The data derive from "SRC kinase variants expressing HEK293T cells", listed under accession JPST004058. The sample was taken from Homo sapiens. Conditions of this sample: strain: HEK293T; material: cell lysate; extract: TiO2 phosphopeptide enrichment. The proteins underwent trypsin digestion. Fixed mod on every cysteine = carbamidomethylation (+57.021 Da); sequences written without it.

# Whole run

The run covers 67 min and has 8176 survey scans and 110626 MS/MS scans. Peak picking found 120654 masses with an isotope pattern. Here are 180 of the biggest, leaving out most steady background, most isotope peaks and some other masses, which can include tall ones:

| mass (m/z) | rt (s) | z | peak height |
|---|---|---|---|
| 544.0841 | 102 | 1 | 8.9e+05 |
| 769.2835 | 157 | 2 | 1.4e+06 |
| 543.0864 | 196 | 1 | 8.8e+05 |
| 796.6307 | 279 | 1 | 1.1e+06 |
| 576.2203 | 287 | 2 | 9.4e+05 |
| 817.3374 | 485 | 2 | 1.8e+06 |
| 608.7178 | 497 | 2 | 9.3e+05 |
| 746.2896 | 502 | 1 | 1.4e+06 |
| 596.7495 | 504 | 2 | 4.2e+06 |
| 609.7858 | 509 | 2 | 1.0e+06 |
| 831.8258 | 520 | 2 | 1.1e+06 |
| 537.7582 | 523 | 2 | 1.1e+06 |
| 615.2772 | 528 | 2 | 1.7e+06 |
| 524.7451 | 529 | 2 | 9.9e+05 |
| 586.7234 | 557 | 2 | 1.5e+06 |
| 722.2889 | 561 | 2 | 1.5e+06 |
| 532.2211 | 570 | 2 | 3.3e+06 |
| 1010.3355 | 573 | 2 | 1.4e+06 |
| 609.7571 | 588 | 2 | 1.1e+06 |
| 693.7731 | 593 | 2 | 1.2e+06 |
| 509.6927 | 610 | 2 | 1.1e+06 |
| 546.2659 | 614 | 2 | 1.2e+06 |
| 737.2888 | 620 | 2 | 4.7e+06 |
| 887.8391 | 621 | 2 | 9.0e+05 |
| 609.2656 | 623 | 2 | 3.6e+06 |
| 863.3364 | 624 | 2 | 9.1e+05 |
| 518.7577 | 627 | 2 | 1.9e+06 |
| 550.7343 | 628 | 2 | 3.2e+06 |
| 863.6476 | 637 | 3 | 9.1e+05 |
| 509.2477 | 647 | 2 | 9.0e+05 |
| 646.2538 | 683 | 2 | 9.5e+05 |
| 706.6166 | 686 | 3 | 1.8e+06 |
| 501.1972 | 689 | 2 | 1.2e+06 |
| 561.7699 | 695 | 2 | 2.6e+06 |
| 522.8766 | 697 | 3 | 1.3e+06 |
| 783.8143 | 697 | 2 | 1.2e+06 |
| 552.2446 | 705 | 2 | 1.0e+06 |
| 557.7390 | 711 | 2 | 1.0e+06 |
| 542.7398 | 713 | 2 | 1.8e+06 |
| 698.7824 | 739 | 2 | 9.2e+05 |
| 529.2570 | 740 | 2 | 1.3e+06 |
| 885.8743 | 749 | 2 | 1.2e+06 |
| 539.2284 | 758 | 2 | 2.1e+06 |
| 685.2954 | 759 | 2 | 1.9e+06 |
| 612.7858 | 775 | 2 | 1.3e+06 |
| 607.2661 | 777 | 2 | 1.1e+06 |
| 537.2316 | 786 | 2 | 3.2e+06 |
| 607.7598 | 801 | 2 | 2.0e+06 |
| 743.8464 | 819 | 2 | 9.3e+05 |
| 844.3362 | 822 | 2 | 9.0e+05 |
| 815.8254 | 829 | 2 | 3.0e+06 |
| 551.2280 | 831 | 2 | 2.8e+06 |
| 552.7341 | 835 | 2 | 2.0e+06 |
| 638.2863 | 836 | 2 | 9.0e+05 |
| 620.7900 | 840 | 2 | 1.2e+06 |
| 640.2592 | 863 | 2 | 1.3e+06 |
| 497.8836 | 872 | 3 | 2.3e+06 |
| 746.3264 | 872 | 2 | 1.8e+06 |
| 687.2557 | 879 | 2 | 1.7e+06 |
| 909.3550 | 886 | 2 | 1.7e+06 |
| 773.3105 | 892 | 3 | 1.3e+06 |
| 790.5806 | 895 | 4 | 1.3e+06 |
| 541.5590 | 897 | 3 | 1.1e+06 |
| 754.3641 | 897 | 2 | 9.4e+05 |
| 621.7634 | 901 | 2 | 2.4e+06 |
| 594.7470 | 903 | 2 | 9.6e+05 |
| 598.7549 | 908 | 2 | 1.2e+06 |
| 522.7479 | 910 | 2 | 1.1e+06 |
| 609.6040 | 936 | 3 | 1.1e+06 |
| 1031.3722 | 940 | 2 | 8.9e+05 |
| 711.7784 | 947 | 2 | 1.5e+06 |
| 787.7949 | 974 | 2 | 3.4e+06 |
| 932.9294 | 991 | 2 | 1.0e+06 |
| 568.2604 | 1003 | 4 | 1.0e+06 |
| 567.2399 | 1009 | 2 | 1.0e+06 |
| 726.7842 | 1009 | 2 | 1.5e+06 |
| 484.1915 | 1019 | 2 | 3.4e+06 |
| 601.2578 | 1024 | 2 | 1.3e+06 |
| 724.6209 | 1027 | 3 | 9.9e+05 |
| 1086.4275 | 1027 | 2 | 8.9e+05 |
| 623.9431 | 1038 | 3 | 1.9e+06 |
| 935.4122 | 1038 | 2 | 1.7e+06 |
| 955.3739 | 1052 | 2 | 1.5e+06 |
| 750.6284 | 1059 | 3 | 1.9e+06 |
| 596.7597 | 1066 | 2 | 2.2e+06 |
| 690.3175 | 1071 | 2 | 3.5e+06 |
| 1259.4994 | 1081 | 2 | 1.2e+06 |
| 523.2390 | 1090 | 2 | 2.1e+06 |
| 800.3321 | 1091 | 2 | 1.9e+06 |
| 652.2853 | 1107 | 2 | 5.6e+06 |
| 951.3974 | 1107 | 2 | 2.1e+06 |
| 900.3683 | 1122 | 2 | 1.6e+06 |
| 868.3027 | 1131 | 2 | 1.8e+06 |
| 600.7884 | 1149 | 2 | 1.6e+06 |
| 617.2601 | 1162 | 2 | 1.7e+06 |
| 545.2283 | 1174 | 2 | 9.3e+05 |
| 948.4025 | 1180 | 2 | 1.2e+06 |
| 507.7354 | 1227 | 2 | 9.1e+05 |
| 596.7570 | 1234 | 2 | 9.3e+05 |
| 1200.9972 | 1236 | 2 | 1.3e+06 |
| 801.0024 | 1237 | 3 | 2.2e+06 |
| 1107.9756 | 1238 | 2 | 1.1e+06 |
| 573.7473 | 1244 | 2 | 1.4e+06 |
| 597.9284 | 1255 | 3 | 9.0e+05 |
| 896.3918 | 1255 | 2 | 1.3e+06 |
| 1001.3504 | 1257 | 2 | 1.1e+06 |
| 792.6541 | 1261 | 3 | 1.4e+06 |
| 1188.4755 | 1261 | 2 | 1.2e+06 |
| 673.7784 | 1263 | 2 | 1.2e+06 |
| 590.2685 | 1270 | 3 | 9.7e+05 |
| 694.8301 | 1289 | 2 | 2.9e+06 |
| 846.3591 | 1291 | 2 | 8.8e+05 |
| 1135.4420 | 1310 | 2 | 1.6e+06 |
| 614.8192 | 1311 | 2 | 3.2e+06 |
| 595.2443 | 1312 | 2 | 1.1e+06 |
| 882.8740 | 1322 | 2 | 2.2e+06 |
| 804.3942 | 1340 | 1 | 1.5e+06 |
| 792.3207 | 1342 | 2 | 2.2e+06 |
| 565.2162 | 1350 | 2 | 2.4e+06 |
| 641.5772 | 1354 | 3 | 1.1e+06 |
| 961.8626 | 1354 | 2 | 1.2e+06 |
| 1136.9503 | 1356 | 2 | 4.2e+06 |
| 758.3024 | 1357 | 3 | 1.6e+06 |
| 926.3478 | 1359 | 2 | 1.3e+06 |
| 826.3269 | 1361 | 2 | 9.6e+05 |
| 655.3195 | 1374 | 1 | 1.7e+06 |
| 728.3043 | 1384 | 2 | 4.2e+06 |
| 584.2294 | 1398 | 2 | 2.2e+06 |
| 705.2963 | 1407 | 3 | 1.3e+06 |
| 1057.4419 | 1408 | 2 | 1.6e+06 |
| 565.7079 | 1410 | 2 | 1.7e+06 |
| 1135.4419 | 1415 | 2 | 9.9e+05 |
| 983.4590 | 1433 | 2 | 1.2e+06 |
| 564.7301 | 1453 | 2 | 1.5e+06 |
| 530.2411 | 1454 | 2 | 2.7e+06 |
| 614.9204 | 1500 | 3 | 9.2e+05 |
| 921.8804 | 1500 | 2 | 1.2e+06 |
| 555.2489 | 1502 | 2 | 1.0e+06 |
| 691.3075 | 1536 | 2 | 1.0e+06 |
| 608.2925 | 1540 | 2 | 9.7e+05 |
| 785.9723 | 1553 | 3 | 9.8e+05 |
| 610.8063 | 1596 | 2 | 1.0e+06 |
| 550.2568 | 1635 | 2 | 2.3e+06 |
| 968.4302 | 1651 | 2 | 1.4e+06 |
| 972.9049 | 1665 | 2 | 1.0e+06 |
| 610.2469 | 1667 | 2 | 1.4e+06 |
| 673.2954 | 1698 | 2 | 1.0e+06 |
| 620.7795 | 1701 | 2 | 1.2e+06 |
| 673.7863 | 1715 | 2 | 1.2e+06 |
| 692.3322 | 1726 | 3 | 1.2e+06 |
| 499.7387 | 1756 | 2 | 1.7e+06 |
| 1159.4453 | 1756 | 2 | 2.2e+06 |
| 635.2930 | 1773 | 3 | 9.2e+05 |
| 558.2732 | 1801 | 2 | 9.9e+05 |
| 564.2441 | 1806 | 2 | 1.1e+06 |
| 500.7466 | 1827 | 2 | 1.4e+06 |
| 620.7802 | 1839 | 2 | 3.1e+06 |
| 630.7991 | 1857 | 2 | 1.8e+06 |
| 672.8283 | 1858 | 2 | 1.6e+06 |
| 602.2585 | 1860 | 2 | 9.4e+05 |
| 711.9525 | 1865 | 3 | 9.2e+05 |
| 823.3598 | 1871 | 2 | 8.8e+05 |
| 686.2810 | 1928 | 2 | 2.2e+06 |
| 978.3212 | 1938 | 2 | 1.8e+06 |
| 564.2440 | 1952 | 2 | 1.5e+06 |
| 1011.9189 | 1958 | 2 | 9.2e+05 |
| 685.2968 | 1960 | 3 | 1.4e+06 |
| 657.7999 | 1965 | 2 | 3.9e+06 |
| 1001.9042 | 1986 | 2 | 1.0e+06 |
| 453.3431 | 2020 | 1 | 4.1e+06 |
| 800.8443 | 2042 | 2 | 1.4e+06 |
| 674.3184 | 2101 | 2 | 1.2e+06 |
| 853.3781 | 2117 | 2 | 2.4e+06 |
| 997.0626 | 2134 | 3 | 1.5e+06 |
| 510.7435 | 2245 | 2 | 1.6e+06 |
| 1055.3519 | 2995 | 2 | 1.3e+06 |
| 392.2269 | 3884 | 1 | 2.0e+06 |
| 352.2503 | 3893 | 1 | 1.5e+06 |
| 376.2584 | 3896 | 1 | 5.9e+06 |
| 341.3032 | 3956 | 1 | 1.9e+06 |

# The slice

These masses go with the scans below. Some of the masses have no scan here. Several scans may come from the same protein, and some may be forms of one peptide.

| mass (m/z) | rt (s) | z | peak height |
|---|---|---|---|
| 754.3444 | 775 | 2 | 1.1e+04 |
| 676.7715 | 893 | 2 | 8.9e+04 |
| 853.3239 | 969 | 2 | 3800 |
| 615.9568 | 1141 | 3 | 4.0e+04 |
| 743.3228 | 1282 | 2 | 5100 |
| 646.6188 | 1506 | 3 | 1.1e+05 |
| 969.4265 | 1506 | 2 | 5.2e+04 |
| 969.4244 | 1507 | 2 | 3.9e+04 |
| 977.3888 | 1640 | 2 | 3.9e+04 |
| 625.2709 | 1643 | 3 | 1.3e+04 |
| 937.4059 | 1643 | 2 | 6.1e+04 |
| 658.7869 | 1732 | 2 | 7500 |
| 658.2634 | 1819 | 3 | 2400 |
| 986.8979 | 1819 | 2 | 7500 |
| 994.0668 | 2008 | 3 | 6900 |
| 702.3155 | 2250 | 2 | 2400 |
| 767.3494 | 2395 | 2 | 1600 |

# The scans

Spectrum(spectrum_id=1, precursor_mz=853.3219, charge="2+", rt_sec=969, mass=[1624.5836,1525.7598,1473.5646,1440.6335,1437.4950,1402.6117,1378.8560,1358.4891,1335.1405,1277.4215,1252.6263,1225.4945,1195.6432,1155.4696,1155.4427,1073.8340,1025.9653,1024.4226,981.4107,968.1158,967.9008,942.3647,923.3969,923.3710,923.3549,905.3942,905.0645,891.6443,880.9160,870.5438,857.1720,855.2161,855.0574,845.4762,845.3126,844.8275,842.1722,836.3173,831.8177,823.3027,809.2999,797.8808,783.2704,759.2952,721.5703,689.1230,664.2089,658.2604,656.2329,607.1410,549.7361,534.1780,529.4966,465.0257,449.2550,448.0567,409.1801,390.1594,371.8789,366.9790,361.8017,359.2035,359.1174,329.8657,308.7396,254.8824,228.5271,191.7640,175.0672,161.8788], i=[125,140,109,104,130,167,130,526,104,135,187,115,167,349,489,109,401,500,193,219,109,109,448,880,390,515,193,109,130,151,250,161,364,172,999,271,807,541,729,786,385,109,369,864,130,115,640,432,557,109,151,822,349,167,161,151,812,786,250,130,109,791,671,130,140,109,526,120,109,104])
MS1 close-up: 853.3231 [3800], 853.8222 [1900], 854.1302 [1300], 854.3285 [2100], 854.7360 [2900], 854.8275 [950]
Hits:
1. DTSSCMTPY[Phospho]SHSPR | highly likely, 90%
Source protein: ALX homeobox protein 1 (ALX1, Q15699)
Ions assigned:
923.3710 y7
359.2035 y3
664.2089 b6-H2O
1024.4226 y8
658.2604 y10^2
809.2999 y6-NH3
783.2704 b7
1155.4696 y9

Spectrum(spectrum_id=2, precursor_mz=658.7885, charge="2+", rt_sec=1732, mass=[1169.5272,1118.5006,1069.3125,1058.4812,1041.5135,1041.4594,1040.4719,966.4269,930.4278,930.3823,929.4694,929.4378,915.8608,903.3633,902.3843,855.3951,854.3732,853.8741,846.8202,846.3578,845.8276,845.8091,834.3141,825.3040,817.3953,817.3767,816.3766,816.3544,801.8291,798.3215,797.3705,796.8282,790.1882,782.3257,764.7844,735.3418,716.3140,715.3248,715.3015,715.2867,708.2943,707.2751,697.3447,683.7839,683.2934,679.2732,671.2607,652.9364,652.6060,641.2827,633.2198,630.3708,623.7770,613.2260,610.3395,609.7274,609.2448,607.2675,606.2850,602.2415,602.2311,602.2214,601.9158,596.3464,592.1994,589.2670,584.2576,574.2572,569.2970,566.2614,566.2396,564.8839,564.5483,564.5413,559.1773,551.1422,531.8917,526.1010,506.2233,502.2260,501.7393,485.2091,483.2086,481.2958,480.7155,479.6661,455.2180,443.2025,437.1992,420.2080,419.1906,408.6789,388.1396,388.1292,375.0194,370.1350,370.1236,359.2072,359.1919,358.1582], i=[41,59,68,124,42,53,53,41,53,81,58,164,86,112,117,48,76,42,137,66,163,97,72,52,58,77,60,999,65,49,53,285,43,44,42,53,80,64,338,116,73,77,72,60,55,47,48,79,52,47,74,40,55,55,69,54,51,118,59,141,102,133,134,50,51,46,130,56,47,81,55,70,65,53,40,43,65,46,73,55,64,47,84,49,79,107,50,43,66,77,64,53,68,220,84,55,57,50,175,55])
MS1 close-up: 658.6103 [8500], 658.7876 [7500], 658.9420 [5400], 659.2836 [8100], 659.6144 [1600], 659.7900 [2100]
Hits:
1. EEEITLY[Phospho]PDK | almost certain, 99%
Source protein: Ubiquitin carboxyl-terminal hydrolase 7 (USP7, Q93009)
Ions assigned:
816.3544 y6
715.3015 y5
359.1919 y3
929.4378 y7
602.2214 y4
584.2576 b5-H2O
1058.4812 y8
483.2086 b4-H2O
697.3447 b6-H2O
388.1396 b3
370.1236 b3-H2O
358.1582 y5^2
408.6789 y6^2
1040.4719 y8-H2O
1041.4594 y8-NH3

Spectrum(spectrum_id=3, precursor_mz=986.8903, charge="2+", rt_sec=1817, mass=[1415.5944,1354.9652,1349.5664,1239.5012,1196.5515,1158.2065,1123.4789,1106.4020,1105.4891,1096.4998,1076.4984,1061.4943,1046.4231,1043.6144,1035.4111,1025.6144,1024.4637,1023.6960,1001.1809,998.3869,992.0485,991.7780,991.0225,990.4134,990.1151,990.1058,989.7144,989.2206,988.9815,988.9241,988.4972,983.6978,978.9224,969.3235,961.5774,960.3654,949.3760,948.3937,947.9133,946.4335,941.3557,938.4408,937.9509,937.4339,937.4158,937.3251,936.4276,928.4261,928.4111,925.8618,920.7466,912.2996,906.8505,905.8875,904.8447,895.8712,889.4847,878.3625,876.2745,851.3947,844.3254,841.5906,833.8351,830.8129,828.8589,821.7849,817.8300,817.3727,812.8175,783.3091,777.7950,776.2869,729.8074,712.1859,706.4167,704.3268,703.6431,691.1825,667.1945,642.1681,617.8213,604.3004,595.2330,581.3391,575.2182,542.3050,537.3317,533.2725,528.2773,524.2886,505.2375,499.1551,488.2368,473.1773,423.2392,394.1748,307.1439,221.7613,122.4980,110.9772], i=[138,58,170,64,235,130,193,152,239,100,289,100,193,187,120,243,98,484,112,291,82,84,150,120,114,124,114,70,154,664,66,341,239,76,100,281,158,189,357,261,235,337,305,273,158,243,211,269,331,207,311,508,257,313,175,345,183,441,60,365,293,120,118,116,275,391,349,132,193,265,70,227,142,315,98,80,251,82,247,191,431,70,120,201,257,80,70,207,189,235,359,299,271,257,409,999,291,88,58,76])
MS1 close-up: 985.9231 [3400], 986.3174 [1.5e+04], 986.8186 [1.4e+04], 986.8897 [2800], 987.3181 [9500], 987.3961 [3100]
Hits:
1. S[Phospho]LNYCGHIY[Phospho]TPISCK | more likely than not, 65%
2. SLNY[Phospho]CGHIY[Phospho]TPISCK | less likely, 15%
3. none of these | less likely, 20%
Localization is not certain.
Source protein: Ubiquitin carboxyl-terminal hydrolase 7 (USP7, Q93009), if the peptide is right
Ions assigned (best match):
394.1748 y3
912.2996 b7
307.1439 y2
948.3937 y7
904.8447 b14-H2O^2
1415.5944 y11
833.8351 b13^2
1061.4943 y8
604.3004 y5

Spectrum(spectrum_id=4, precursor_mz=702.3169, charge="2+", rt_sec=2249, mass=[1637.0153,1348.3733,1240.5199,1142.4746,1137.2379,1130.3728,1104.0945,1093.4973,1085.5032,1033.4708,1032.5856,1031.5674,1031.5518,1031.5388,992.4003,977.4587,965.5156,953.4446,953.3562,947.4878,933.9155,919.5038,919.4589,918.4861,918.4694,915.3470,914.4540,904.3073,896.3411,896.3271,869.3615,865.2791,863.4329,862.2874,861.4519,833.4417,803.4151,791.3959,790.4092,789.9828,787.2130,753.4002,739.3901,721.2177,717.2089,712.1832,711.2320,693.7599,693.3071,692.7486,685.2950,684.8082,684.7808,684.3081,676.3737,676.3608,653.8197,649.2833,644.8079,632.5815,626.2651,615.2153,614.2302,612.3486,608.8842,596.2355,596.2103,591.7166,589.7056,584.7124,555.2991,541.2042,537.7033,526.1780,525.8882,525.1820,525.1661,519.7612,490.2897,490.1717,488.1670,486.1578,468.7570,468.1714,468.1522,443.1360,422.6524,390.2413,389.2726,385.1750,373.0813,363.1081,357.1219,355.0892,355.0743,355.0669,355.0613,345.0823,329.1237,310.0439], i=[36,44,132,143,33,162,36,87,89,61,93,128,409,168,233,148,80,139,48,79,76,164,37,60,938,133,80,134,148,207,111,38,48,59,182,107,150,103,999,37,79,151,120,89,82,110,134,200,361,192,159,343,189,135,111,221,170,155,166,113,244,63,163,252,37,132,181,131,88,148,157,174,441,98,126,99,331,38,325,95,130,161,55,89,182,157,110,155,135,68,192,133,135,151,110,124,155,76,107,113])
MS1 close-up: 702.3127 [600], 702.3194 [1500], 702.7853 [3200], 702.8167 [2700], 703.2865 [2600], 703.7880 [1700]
Hits:
1. EY[Phospho]LGANWTLEK | almost certain, 99%
Source protein: Nuclear pore complex protein Nup107 (NUP107, P57740)
Ions assigned:
790.4092 y6
918.4694 y8
1031.5518 y9
693.3071 p-H2O^2
490.2897 y4
676.3608 y5
896.3271 b7-H2O
373.0813 b2
468.1522 b3-H2O
861.4519 y7
596.2103 b5-H2O
614.2302 b5
486.1578 b3
711.2320 b6-NH3
355.0669 b2-H2O
525.1820 b4-H2O
345.0823 a2

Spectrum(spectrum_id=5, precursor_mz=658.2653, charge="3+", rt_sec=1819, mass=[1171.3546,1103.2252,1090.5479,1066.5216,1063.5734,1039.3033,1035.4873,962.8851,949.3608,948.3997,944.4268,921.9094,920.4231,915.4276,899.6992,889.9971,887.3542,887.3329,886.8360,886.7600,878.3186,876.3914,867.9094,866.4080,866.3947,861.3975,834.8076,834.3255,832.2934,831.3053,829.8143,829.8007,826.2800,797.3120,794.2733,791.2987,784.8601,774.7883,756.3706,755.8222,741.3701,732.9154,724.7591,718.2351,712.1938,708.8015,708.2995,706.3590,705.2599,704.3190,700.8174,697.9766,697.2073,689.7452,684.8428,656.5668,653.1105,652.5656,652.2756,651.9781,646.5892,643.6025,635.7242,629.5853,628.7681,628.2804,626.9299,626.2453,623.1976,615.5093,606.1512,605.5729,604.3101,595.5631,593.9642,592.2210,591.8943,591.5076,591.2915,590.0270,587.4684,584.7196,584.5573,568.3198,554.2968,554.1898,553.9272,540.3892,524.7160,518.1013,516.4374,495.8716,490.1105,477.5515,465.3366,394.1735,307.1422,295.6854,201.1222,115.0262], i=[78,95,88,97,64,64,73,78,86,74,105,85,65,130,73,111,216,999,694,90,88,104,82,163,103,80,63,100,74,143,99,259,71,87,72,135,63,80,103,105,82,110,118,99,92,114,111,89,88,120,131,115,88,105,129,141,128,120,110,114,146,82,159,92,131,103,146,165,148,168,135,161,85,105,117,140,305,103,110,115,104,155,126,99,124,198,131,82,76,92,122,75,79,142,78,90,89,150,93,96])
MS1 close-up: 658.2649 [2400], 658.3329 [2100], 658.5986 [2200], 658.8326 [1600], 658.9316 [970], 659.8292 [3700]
Hits:
1. SLNY[Phospho]CGHIY[Phospho]TPISCK | highly likely, 90%
Source protein: Ubiquitin carboxyl-terminal hydrolase 7 (USP7, Q93009)
Ions assigned:
887.3329 y13^2 M+1
886.8360 y13^2
724.7591 b11-H2O^2
708.8015 y11^2 M+1
708.2995 y11^2
628.2804 y10^2
829.8143 y12^2
718.2351 b5
201.1222 b2
394.1735 y3
307.1422 y2
878.3186 y13-NH3^2
604.3101 y5
948.3997 y7

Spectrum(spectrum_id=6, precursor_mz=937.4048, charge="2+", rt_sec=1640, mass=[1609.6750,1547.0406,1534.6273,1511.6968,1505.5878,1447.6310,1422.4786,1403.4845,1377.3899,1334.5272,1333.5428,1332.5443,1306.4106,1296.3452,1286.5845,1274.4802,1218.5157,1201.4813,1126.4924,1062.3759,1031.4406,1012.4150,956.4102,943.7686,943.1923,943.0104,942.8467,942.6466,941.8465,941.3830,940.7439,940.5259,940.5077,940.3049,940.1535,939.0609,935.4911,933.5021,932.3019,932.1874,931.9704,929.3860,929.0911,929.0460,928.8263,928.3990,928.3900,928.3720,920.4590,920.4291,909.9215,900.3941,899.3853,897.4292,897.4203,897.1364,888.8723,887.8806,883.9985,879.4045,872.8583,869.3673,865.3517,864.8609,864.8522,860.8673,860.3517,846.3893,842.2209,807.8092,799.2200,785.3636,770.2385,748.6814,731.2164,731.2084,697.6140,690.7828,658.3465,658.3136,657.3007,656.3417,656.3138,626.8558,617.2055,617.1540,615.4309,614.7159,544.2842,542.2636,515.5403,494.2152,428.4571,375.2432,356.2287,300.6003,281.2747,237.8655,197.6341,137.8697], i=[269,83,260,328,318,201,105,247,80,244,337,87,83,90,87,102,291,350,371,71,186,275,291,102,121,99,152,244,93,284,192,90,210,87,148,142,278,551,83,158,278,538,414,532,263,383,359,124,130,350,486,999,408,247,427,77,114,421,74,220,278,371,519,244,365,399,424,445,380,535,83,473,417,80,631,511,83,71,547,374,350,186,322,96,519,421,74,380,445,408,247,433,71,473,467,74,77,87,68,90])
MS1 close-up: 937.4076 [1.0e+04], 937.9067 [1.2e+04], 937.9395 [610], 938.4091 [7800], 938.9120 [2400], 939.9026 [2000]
Hits:
1. HQYINEDEY[Phospho]EVNLK | highly likely, 90%
Source protein: Ubiquitin carboxyl-terminal hydrolase 7 (USP7, Q93009)
Ions assigned:
900.3941 b7
807.8092 b12^2
785.3636 b6
356.2287 y3-H2O
860.3517 y13-NH3^2
542.2636 b4
928.3990 p-H2O^2
1201.4813 y9-NH3
656.3138 b5
956.4102 y7-H2O
1218.5157 y9
1012.4150 b8-NH3
1332.5443 y10

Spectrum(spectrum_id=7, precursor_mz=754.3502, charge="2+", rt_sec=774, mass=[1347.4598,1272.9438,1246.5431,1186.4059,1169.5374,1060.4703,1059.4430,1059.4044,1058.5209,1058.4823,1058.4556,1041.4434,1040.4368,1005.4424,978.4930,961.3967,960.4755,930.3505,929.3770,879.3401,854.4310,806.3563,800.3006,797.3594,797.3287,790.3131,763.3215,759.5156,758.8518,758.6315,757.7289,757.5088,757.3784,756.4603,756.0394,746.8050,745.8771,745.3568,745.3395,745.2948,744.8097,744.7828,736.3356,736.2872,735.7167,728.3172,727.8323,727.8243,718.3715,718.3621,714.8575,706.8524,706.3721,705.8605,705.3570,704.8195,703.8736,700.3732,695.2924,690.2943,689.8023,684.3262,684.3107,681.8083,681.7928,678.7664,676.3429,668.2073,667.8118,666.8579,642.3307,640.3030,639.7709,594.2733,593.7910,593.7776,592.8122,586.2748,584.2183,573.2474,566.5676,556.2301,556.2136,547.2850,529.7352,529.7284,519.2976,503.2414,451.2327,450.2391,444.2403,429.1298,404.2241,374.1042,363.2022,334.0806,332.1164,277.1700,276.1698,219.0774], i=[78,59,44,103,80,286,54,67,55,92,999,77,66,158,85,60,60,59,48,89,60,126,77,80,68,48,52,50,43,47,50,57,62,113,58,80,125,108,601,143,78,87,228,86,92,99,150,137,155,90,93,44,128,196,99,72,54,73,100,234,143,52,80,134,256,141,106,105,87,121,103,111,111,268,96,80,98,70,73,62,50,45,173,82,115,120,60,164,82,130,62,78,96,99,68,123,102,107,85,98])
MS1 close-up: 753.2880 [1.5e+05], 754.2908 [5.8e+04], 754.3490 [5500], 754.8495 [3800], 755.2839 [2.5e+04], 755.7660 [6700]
Hits:
1. SSFKPY[Phospho]SKPGSDK | almost certain, 99%
Source protein: Zinc finger protein 503 (ZNF503, Q96F45)
Ions assigned:
1058.4556 y9
745.3395 p-H2O^2
556.2136 internal KPY[Phospho]S
503.2414 y5
1005.4424 b8
718.3715 y7
450.2391 b4
529.7284 y9^2
705.3570 p-H3PO4^2
547.2850 b5
593.7776 y10^2
1041.4434 y9-H2O M+1
363.2022 internal SFK
1040.4368 y9-H2O
961.3967 y8
790.3131 b6
1246.5431 b11

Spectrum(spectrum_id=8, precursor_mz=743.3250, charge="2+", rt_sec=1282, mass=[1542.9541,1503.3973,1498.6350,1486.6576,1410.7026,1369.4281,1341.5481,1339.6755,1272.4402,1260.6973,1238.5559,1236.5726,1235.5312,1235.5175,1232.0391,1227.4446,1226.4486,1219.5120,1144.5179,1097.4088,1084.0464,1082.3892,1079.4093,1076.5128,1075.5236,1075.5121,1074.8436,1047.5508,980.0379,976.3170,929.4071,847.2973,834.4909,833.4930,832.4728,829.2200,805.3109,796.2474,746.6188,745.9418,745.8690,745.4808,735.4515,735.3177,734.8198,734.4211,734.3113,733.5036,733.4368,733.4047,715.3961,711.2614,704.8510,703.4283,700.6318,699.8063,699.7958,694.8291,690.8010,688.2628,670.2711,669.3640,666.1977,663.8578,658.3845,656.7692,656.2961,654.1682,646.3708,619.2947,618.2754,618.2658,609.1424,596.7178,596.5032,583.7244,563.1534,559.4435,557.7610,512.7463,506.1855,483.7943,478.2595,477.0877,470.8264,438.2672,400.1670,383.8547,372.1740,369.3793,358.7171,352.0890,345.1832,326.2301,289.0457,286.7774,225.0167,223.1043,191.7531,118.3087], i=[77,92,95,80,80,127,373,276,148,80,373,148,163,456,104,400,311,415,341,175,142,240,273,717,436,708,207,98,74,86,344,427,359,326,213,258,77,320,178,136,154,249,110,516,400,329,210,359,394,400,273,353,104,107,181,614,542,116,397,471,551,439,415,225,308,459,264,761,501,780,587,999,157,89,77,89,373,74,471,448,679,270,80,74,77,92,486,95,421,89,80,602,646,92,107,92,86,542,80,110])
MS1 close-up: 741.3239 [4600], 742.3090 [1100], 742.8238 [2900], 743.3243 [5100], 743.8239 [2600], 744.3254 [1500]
Hits:
1. SYCY[Phospho]VSKEELK | almost certain, 99%
Source protein: Isopentenyl-diphosphate Delta-isomerase 1 (IDI1, Q13907)
Ions assigned:
654.1682 b4
1076.5128 y8 M+1
1075.5121 y8
699.8063 y10^2
618.2754 y9^2
670.2711 b10^2
223.1043 a2
735.3177 p-NH3^2 M+1
646.3708 y5
666.1977 internal YCY[Phospho]V
733.4047 y6
734.8198 p-NH3^2
1227.4446 b9 M+1
690.8010 y10-H2O^2
1226.4486 b9
715.3961 y6-H2O
1079.4093 b8-H2O
832.4728 y7
734.3113 p-H2O^2
1097.4088 b8
1235.5312 y9

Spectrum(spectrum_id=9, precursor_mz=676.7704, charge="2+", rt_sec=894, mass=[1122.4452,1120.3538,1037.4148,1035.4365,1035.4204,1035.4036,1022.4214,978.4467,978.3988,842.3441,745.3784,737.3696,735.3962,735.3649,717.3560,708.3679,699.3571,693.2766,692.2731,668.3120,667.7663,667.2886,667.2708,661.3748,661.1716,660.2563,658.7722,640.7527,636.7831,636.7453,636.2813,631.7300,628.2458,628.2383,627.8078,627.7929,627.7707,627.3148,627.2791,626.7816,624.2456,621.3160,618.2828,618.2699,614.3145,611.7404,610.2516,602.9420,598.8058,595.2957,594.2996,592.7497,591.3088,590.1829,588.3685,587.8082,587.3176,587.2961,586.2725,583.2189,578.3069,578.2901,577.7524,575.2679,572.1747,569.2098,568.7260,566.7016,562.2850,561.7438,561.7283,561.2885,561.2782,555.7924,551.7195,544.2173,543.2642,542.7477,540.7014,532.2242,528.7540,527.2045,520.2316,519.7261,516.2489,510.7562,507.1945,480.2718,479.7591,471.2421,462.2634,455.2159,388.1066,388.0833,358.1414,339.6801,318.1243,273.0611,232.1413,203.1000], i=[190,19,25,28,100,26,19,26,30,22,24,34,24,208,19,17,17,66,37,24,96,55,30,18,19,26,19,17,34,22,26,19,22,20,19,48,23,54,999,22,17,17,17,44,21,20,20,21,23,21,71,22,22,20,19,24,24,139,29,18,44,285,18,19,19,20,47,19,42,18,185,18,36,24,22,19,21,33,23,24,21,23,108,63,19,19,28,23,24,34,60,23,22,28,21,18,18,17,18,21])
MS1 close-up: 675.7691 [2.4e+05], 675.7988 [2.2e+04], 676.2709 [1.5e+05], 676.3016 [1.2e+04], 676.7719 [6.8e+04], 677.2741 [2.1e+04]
Hits:
1. TESGY[Phospho]GSESSLR | almost certain, 99%
Source protein: Ceramide transfer protein (CERT1, Q9Y5P4)
Ions assigned:
735.3649 y7
1122.4452 y10
561.7283 y10^2
1035.4204 y9
667.7663 p-H2O^2
462.2634 y4
627.7929 p-H3PO4^2
978.3988 y8
591.3088 y5
203.1000 a2
717.3560 y7-H2O
318.1243 b3
339.6801 y6^2

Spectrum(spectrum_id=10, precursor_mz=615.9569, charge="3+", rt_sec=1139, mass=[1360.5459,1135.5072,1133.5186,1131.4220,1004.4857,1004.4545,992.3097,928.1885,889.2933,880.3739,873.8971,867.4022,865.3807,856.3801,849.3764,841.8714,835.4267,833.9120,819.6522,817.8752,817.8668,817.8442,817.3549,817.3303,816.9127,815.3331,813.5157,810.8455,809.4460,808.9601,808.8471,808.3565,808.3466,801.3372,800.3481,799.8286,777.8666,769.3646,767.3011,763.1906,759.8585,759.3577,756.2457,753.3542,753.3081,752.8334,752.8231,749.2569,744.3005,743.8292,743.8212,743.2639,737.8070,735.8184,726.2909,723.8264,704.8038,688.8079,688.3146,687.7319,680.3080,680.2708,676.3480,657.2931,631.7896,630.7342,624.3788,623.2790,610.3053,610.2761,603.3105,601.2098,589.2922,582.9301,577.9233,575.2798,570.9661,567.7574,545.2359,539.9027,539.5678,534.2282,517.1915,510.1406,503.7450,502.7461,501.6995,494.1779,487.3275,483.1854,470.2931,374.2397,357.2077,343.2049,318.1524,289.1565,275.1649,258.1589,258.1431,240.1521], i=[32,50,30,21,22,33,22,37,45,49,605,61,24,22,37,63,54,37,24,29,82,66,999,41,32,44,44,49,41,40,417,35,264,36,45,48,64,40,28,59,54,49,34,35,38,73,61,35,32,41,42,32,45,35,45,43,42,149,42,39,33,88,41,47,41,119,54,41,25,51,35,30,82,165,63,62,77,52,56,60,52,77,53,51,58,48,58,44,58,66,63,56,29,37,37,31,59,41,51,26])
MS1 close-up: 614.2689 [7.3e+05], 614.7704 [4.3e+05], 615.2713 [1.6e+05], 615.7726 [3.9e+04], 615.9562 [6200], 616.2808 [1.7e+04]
Hits:
1. VLEENQEHY[Phospho]HIVQK | almost certain, 99%
Source protein: Nuclear pore complex protein Nup107 (NUP107, P57740)
Ions assigned:
817.3549 y12^2
873.8971 y13^2
808.8471 y12-NH3^2
808.3466 y12-H2O^2
582.9301 y13^3
680.2708 b10^2
752.8334 y11^2
470.2931 y4-NH3
841.8714 b13-NH3^2
867.4022 y6
487.3275 y4
374.2397 y3
545.2359 y12^3
624.3788 y5
610.2761 p-NH3^3
510.1406 internal EHY[Phospho]
258.1431 y2-NH3
502.7461 y7^2
494.1779 internal Y[Phospho]HI
688.3146 y10^2
743.8292 y11-H2O^2
1133.5186 y8
357.2077 y3-NH3
865.3807 y13-NH3^2
1004.4857 y7

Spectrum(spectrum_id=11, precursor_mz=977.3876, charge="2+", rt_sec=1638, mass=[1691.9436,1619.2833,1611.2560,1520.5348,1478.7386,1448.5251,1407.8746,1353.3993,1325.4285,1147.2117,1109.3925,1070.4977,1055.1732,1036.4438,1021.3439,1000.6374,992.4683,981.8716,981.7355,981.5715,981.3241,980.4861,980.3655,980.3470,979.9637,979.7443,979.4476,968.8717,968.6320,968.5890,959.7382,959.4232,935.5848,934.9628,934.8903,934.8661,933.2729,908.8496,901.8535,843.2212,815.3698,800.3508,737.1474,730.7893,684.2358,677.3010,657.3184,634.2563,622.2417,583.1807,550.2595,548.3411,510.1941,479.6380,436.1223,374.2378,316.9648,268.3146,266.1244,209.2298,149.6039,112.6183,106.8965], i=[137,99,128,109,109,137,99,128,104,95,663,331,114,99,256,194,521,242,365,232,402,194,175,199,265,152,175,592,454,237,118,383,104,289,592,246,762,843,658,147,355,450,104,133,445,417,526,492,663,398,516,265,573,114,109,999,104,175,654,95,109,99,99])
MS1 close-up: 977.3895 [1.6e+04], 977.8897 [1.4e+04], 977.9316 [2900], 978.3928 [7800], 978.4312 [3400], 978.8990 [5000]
Hits:
1. HQY[Phospho]INEDEY[Phospho]EVNLK | highly likely, 90%
Source protein: Ubiquitin carboxyl-terminal hydrolase 7 (USP7, Q93009)
Ions assigned:
374.2378 y3
908.8496 y13^2
622.2417 b4
1109.3925 b8
266.1244 b2
968.8717 p-NH3^2
980.3470 b7

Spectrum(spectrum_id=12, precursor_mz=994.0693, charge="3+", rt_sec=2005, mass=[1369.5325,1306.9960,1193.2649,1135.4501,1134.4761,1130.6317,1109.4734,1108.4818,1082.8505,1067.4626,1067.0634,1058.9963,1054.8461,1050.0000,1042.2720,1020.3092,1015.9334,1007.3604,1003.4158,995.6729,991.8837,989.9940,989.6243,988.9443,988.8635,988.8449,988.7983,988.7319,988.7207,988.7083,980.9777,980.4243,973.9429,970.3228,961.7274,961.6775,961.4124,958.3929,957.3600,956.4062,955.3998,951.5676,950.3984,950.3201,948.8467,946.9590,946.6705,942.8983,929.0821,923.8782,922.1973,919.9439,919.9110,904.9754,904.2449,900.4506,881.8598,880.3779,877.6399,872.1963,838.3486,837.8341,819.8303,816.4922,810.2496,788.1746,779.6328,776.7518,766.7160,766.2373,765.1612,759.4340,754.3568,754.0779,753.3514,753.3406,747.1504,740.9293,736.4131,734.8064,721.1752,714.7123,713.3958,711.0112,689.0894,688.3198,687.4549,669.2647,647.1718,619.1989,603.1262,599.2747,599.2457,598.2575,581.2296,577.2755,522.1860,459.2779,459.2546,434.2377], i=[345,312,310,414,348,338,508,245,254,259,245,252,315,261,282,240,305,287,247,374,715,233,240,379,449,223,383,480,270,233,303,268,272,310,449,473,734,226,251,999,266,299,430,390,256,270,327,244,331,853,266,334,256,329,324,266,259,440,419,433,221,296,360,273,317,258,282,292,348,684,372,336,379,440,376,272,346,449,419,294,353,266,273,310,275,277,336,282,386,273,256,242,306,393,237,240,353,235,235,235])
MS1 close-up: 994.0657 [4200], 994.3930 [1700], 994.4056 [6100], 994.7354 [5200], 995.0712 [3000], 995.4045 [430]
Hits:
1. SHSESAS[Phospho]PSALS[Phospho]SSPNNLS[Phospho]PTGWSQPK | about even, 45%
2. none of these | about even, 55%
Source protein: RAF proto-oncogene serine/threonine-protein kinase (RAF1, P04049), if the peptide is right
Ions assigned:
923.8782 y16^2
961.4124 p-H3PO4^3
991.8837 b19-H3PO4^2
766.2373 b7
950.3201 b9
1369.5325 y25-H2O^2
599.2457 b6
1015.9334 y18^2
753.3406 y13^2
980.4243 y17^2
900.4506 y8
1067.4626 y9
948.8467 b18-NH3^2
1058.9963 y20-H3PO4^2
957.3600 b18^2
581.2296 b6-H2O
459.2546 y4

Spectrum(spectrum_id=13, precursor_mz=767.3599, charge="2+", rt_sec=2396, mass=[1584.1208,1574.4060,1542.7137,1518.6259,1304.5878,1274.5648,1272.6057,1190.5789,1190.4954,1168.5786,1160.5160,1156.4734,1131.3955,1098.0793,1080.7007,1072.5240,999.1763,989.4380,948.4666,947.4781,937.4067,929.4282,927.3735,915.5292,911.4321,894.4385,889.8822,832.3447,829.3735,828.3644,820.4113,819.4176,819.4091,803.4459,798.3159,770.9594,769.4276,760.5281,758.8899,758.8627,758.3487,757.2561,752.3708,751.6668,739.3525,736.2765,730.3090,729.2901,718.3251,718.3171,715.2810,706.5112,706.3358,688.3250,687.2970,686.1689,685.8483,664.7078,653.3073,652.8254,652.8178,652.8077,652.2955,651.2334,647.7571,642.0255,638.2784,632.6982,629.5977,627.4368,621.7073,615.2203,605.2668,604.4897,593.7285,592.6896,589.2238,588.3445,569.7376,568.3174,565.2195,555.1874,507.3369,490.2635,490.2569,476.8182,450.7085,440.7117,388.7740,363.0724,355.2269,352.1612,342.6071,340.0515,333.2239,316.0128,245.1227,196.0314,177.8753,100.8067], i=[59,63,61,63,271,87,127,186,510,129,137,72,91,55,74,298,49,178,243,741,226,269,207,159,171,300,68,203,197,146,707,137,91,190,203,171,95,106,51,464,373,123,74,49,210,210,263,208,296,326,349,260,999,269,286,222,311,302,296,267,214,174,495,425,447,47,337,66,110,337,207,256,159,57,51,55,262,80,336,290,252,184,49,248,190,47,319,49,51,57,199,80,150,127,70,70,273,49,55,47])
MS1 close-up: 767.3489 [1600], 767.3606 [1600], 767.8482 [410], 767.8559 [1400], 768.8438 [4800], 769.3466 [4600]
Hits:
1. VMLY[Phospho]QISEEVSR | almost certain, 99%
Source protein: Caspase-8 (CASP8, Q14790)
Ions assigned:
706.3358 y6
947.4781 y8
1190.4954 y9
652.2955 y10^2
758.3487 p-H2O^2
715.2810 b5
245.1227 y2-NH3
688.3250 y6-H2O
490.2635 y4
828.3644 b6
819.4176 y7
1156.4734 b9-NH3

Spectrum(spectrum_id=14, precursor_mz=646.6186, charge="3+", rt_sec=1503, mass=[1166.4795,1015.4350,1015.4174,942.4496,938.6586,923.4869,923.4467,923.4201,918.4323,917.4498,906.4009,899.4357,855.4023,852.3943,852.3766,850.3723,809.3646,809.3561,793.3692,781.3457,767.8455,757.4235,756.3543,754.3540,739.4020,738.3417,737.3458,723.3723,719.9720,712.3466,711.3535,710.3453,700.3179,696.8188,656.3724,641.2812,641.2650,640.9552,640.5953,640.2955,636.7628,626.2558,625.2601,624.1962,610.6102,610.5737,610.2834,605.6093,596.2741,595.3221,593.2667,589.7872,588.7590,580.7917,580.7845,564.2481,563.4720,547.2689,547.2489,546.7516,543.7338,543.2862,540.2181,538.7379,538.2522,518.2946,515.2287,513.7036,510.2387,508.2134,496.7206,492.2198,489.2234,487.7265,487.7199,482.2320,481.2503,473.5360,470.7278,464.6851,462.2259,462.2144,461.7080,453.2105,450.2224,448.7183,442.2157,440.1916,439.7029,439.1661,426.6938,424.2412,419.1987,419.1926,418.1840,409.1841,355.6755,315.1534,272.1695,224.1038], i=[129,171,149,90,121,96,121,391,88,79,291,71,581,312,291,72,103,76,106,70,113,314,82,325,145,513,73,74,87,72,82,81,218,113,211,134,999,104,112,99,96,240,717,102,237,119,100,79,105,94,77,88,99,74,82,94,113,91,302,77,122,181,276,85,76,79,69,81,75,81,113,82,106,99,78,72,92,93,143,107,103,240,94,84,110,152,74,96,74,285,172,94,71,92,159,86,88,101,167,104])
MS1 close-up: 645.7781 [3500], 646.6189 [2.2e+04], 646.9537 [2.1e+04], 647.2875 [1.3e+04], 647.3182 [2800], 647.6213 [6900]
Hits:
1. AAHTEDINACTLTTS[Phospho]PR | highly likely, 95%
Source protein: RAF proto-oncogene serine/threonine-protein kinase (RAF1, P04049)
Ions assigned:
641.2650 y5
625.2601 b6
855.4023 y7
738.3417 b7
923.4201 b9
754.3540 y6
757.4235 y7-H3PO4
852.3766 b8
906.4009 b9-NH3
439.1661 y3
540.2181 y4
462.2144 b9^2
656.3724 y6-H3PO4
543.2862 y5-H3PO4
426.6938 b8^2
1015.4350 y8
272.1695 y2
418.1840 b8-NH3^2
1166.4795 b11-H2O
543.7338 y9^2
640.9552 p-NH3^3
640.2955 b12-H2O^2
453.2105 b9-H2O^2
492.2198 b5-H2O
710.3453 a7
508.2134 y8^2
917.4498 y8-H3PO4
510.2387 b5
482.2320 a5
419.1987 y7-H2O^2

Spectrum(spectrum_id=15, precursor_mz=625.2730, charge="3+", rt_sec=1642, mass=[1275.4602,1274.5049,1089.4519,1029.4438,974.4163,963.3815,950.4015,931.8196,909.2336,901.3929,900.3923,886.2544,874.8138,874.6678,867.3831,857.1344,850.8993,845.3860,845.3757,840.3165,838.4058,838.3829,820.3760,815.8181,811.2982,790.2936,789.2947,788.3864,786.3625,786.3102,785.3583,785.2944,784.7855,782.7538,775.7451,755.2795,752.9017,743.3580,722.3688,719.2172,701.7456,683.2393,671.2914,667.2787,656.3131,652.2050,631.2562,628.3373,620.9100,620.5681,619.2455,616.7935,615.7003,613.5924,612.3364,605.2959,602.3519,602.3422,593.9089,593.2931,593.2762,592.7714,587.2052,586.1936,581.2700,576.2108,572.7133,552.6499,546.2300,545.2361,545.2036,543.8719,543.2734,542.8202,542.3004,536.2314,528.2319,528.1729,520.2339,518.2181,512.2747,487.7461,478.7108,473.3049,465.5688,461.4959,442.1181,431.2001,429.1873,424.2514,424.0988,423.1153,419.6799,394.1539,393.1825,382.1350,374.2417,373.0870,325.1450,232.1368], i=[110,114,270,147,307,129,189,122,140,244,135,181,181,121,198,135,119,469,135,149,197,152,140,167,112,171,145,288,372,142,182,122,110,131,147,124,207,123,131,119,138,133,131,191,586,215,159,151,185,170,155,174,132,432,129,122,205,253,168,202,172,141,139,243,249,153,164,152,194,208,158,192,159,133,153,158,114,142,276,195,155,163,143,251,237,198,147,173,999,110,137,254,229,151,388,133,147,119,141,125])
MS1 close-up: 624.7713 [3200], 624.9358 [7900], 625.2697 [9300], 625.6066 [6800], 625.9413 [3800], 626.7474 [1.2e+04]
The same neutral mass as scan 6, in a different charge state and at about the same time. Recurring here: scan 6's b5, b6 and b7.
Hits:
1. HQYINEDEY[Phospho]EVNLK | almost certain, 99%
Source protein: Ubiquitin carboxyl-terminal hydrolase 7 (USP7, Q93009)
Ions assigned:
429.1873 b3
656.3131 b5
393.1825 b6^2
974.4163 y7
1089.4519 y8
473.3049 y4
586.1936 internal Y[Phospho]EVN
545.2361 y8^2
602.3519 y5
785.3583 b6
536.2314 y8-H2O^2
374.2417 y3
1029.4438 b8
478.7108 y7-H2O^2
845.3757 y6
900.3923 b7

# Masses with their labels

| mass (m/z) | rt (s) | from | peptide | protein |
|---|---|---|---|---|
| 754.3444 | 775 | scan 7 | SSFKPY[Phospho]SKPGSDK | ZNF503 |
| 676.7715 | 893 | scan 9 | TESGY[Phospho]GSESSLR | CERT1 |
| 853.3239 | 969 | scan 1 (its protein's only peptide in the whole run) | DTSSCMTPY[Phospho]SHSPR | ALX1 (rests on one peptide) |
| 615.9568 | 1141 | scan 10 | VLEENQEHY[Phospho]HIVQK | NUP107 |
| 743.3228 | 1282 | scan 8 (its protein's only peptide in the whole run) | SYCY[Phospho]VSKEELK | IDI1 (rests on one peptide) |
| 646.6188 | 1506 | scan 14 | AAHTEDINACTLTTS[Phospho]PR | RAF1 |
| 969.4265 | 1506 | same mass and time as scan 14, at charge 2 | AAHTEDINACTLTTS[Phospho]PR | RAF1 |
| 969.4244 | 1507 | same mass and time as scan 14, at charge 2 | AAHTEDINACTLTTS[Phospho]PR | RAF1 |
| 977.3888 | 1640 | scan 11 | HQY[Phospho]INEDEY[Phospho]EVNLK | USP7 |
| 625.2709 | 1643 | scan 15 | HQYINEDEY[Phospho]EVNLK | USP7 |
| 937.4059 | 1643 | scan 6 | HQYINEDEY[Phospho]EVNLK | USP7 |
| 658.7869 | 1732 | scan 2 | EEEITLY[Phospho]PDK | USP7 |
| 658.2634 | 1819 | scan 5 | SLNY[Phospho]CGHIY[Phospho]TPISCK | USP7 |
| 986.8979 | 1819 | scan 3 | S[Phospho]LNYCGHIY[Phospho]TPISCK (uncertain) | USP7, if the peptide is right |
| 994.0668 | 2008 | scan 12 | SHSESAS[Phospho]PSALS[Phospho]SSPNNLS[Phospho]PTGWSQPK (only a guess) | RAF1, if the peptide is right |
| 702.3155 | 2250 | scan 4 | EY[Phospho]LGANWTLEK | NUP107 |
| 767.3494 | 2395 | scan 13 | VMLY[Phospho]QISEEVSR | CASP8 |

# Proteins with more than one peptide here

- Scans 2, 5, 6, 11 and 15: 3 peptides of Ubiquitin carboxyl-terminal hydrolase 7 (USP7, Q93009). These scans cover residues 698-712, 905-914 and 1048-1061 of its 1102 residues. Scan 3 may belong here too.
- Scans 4 and 10: 2 peptides of Nuclear pore complex protein Nup107 (NUP107, P57740). These scans cover residues 481-491 and 504-517 of its 925 residues.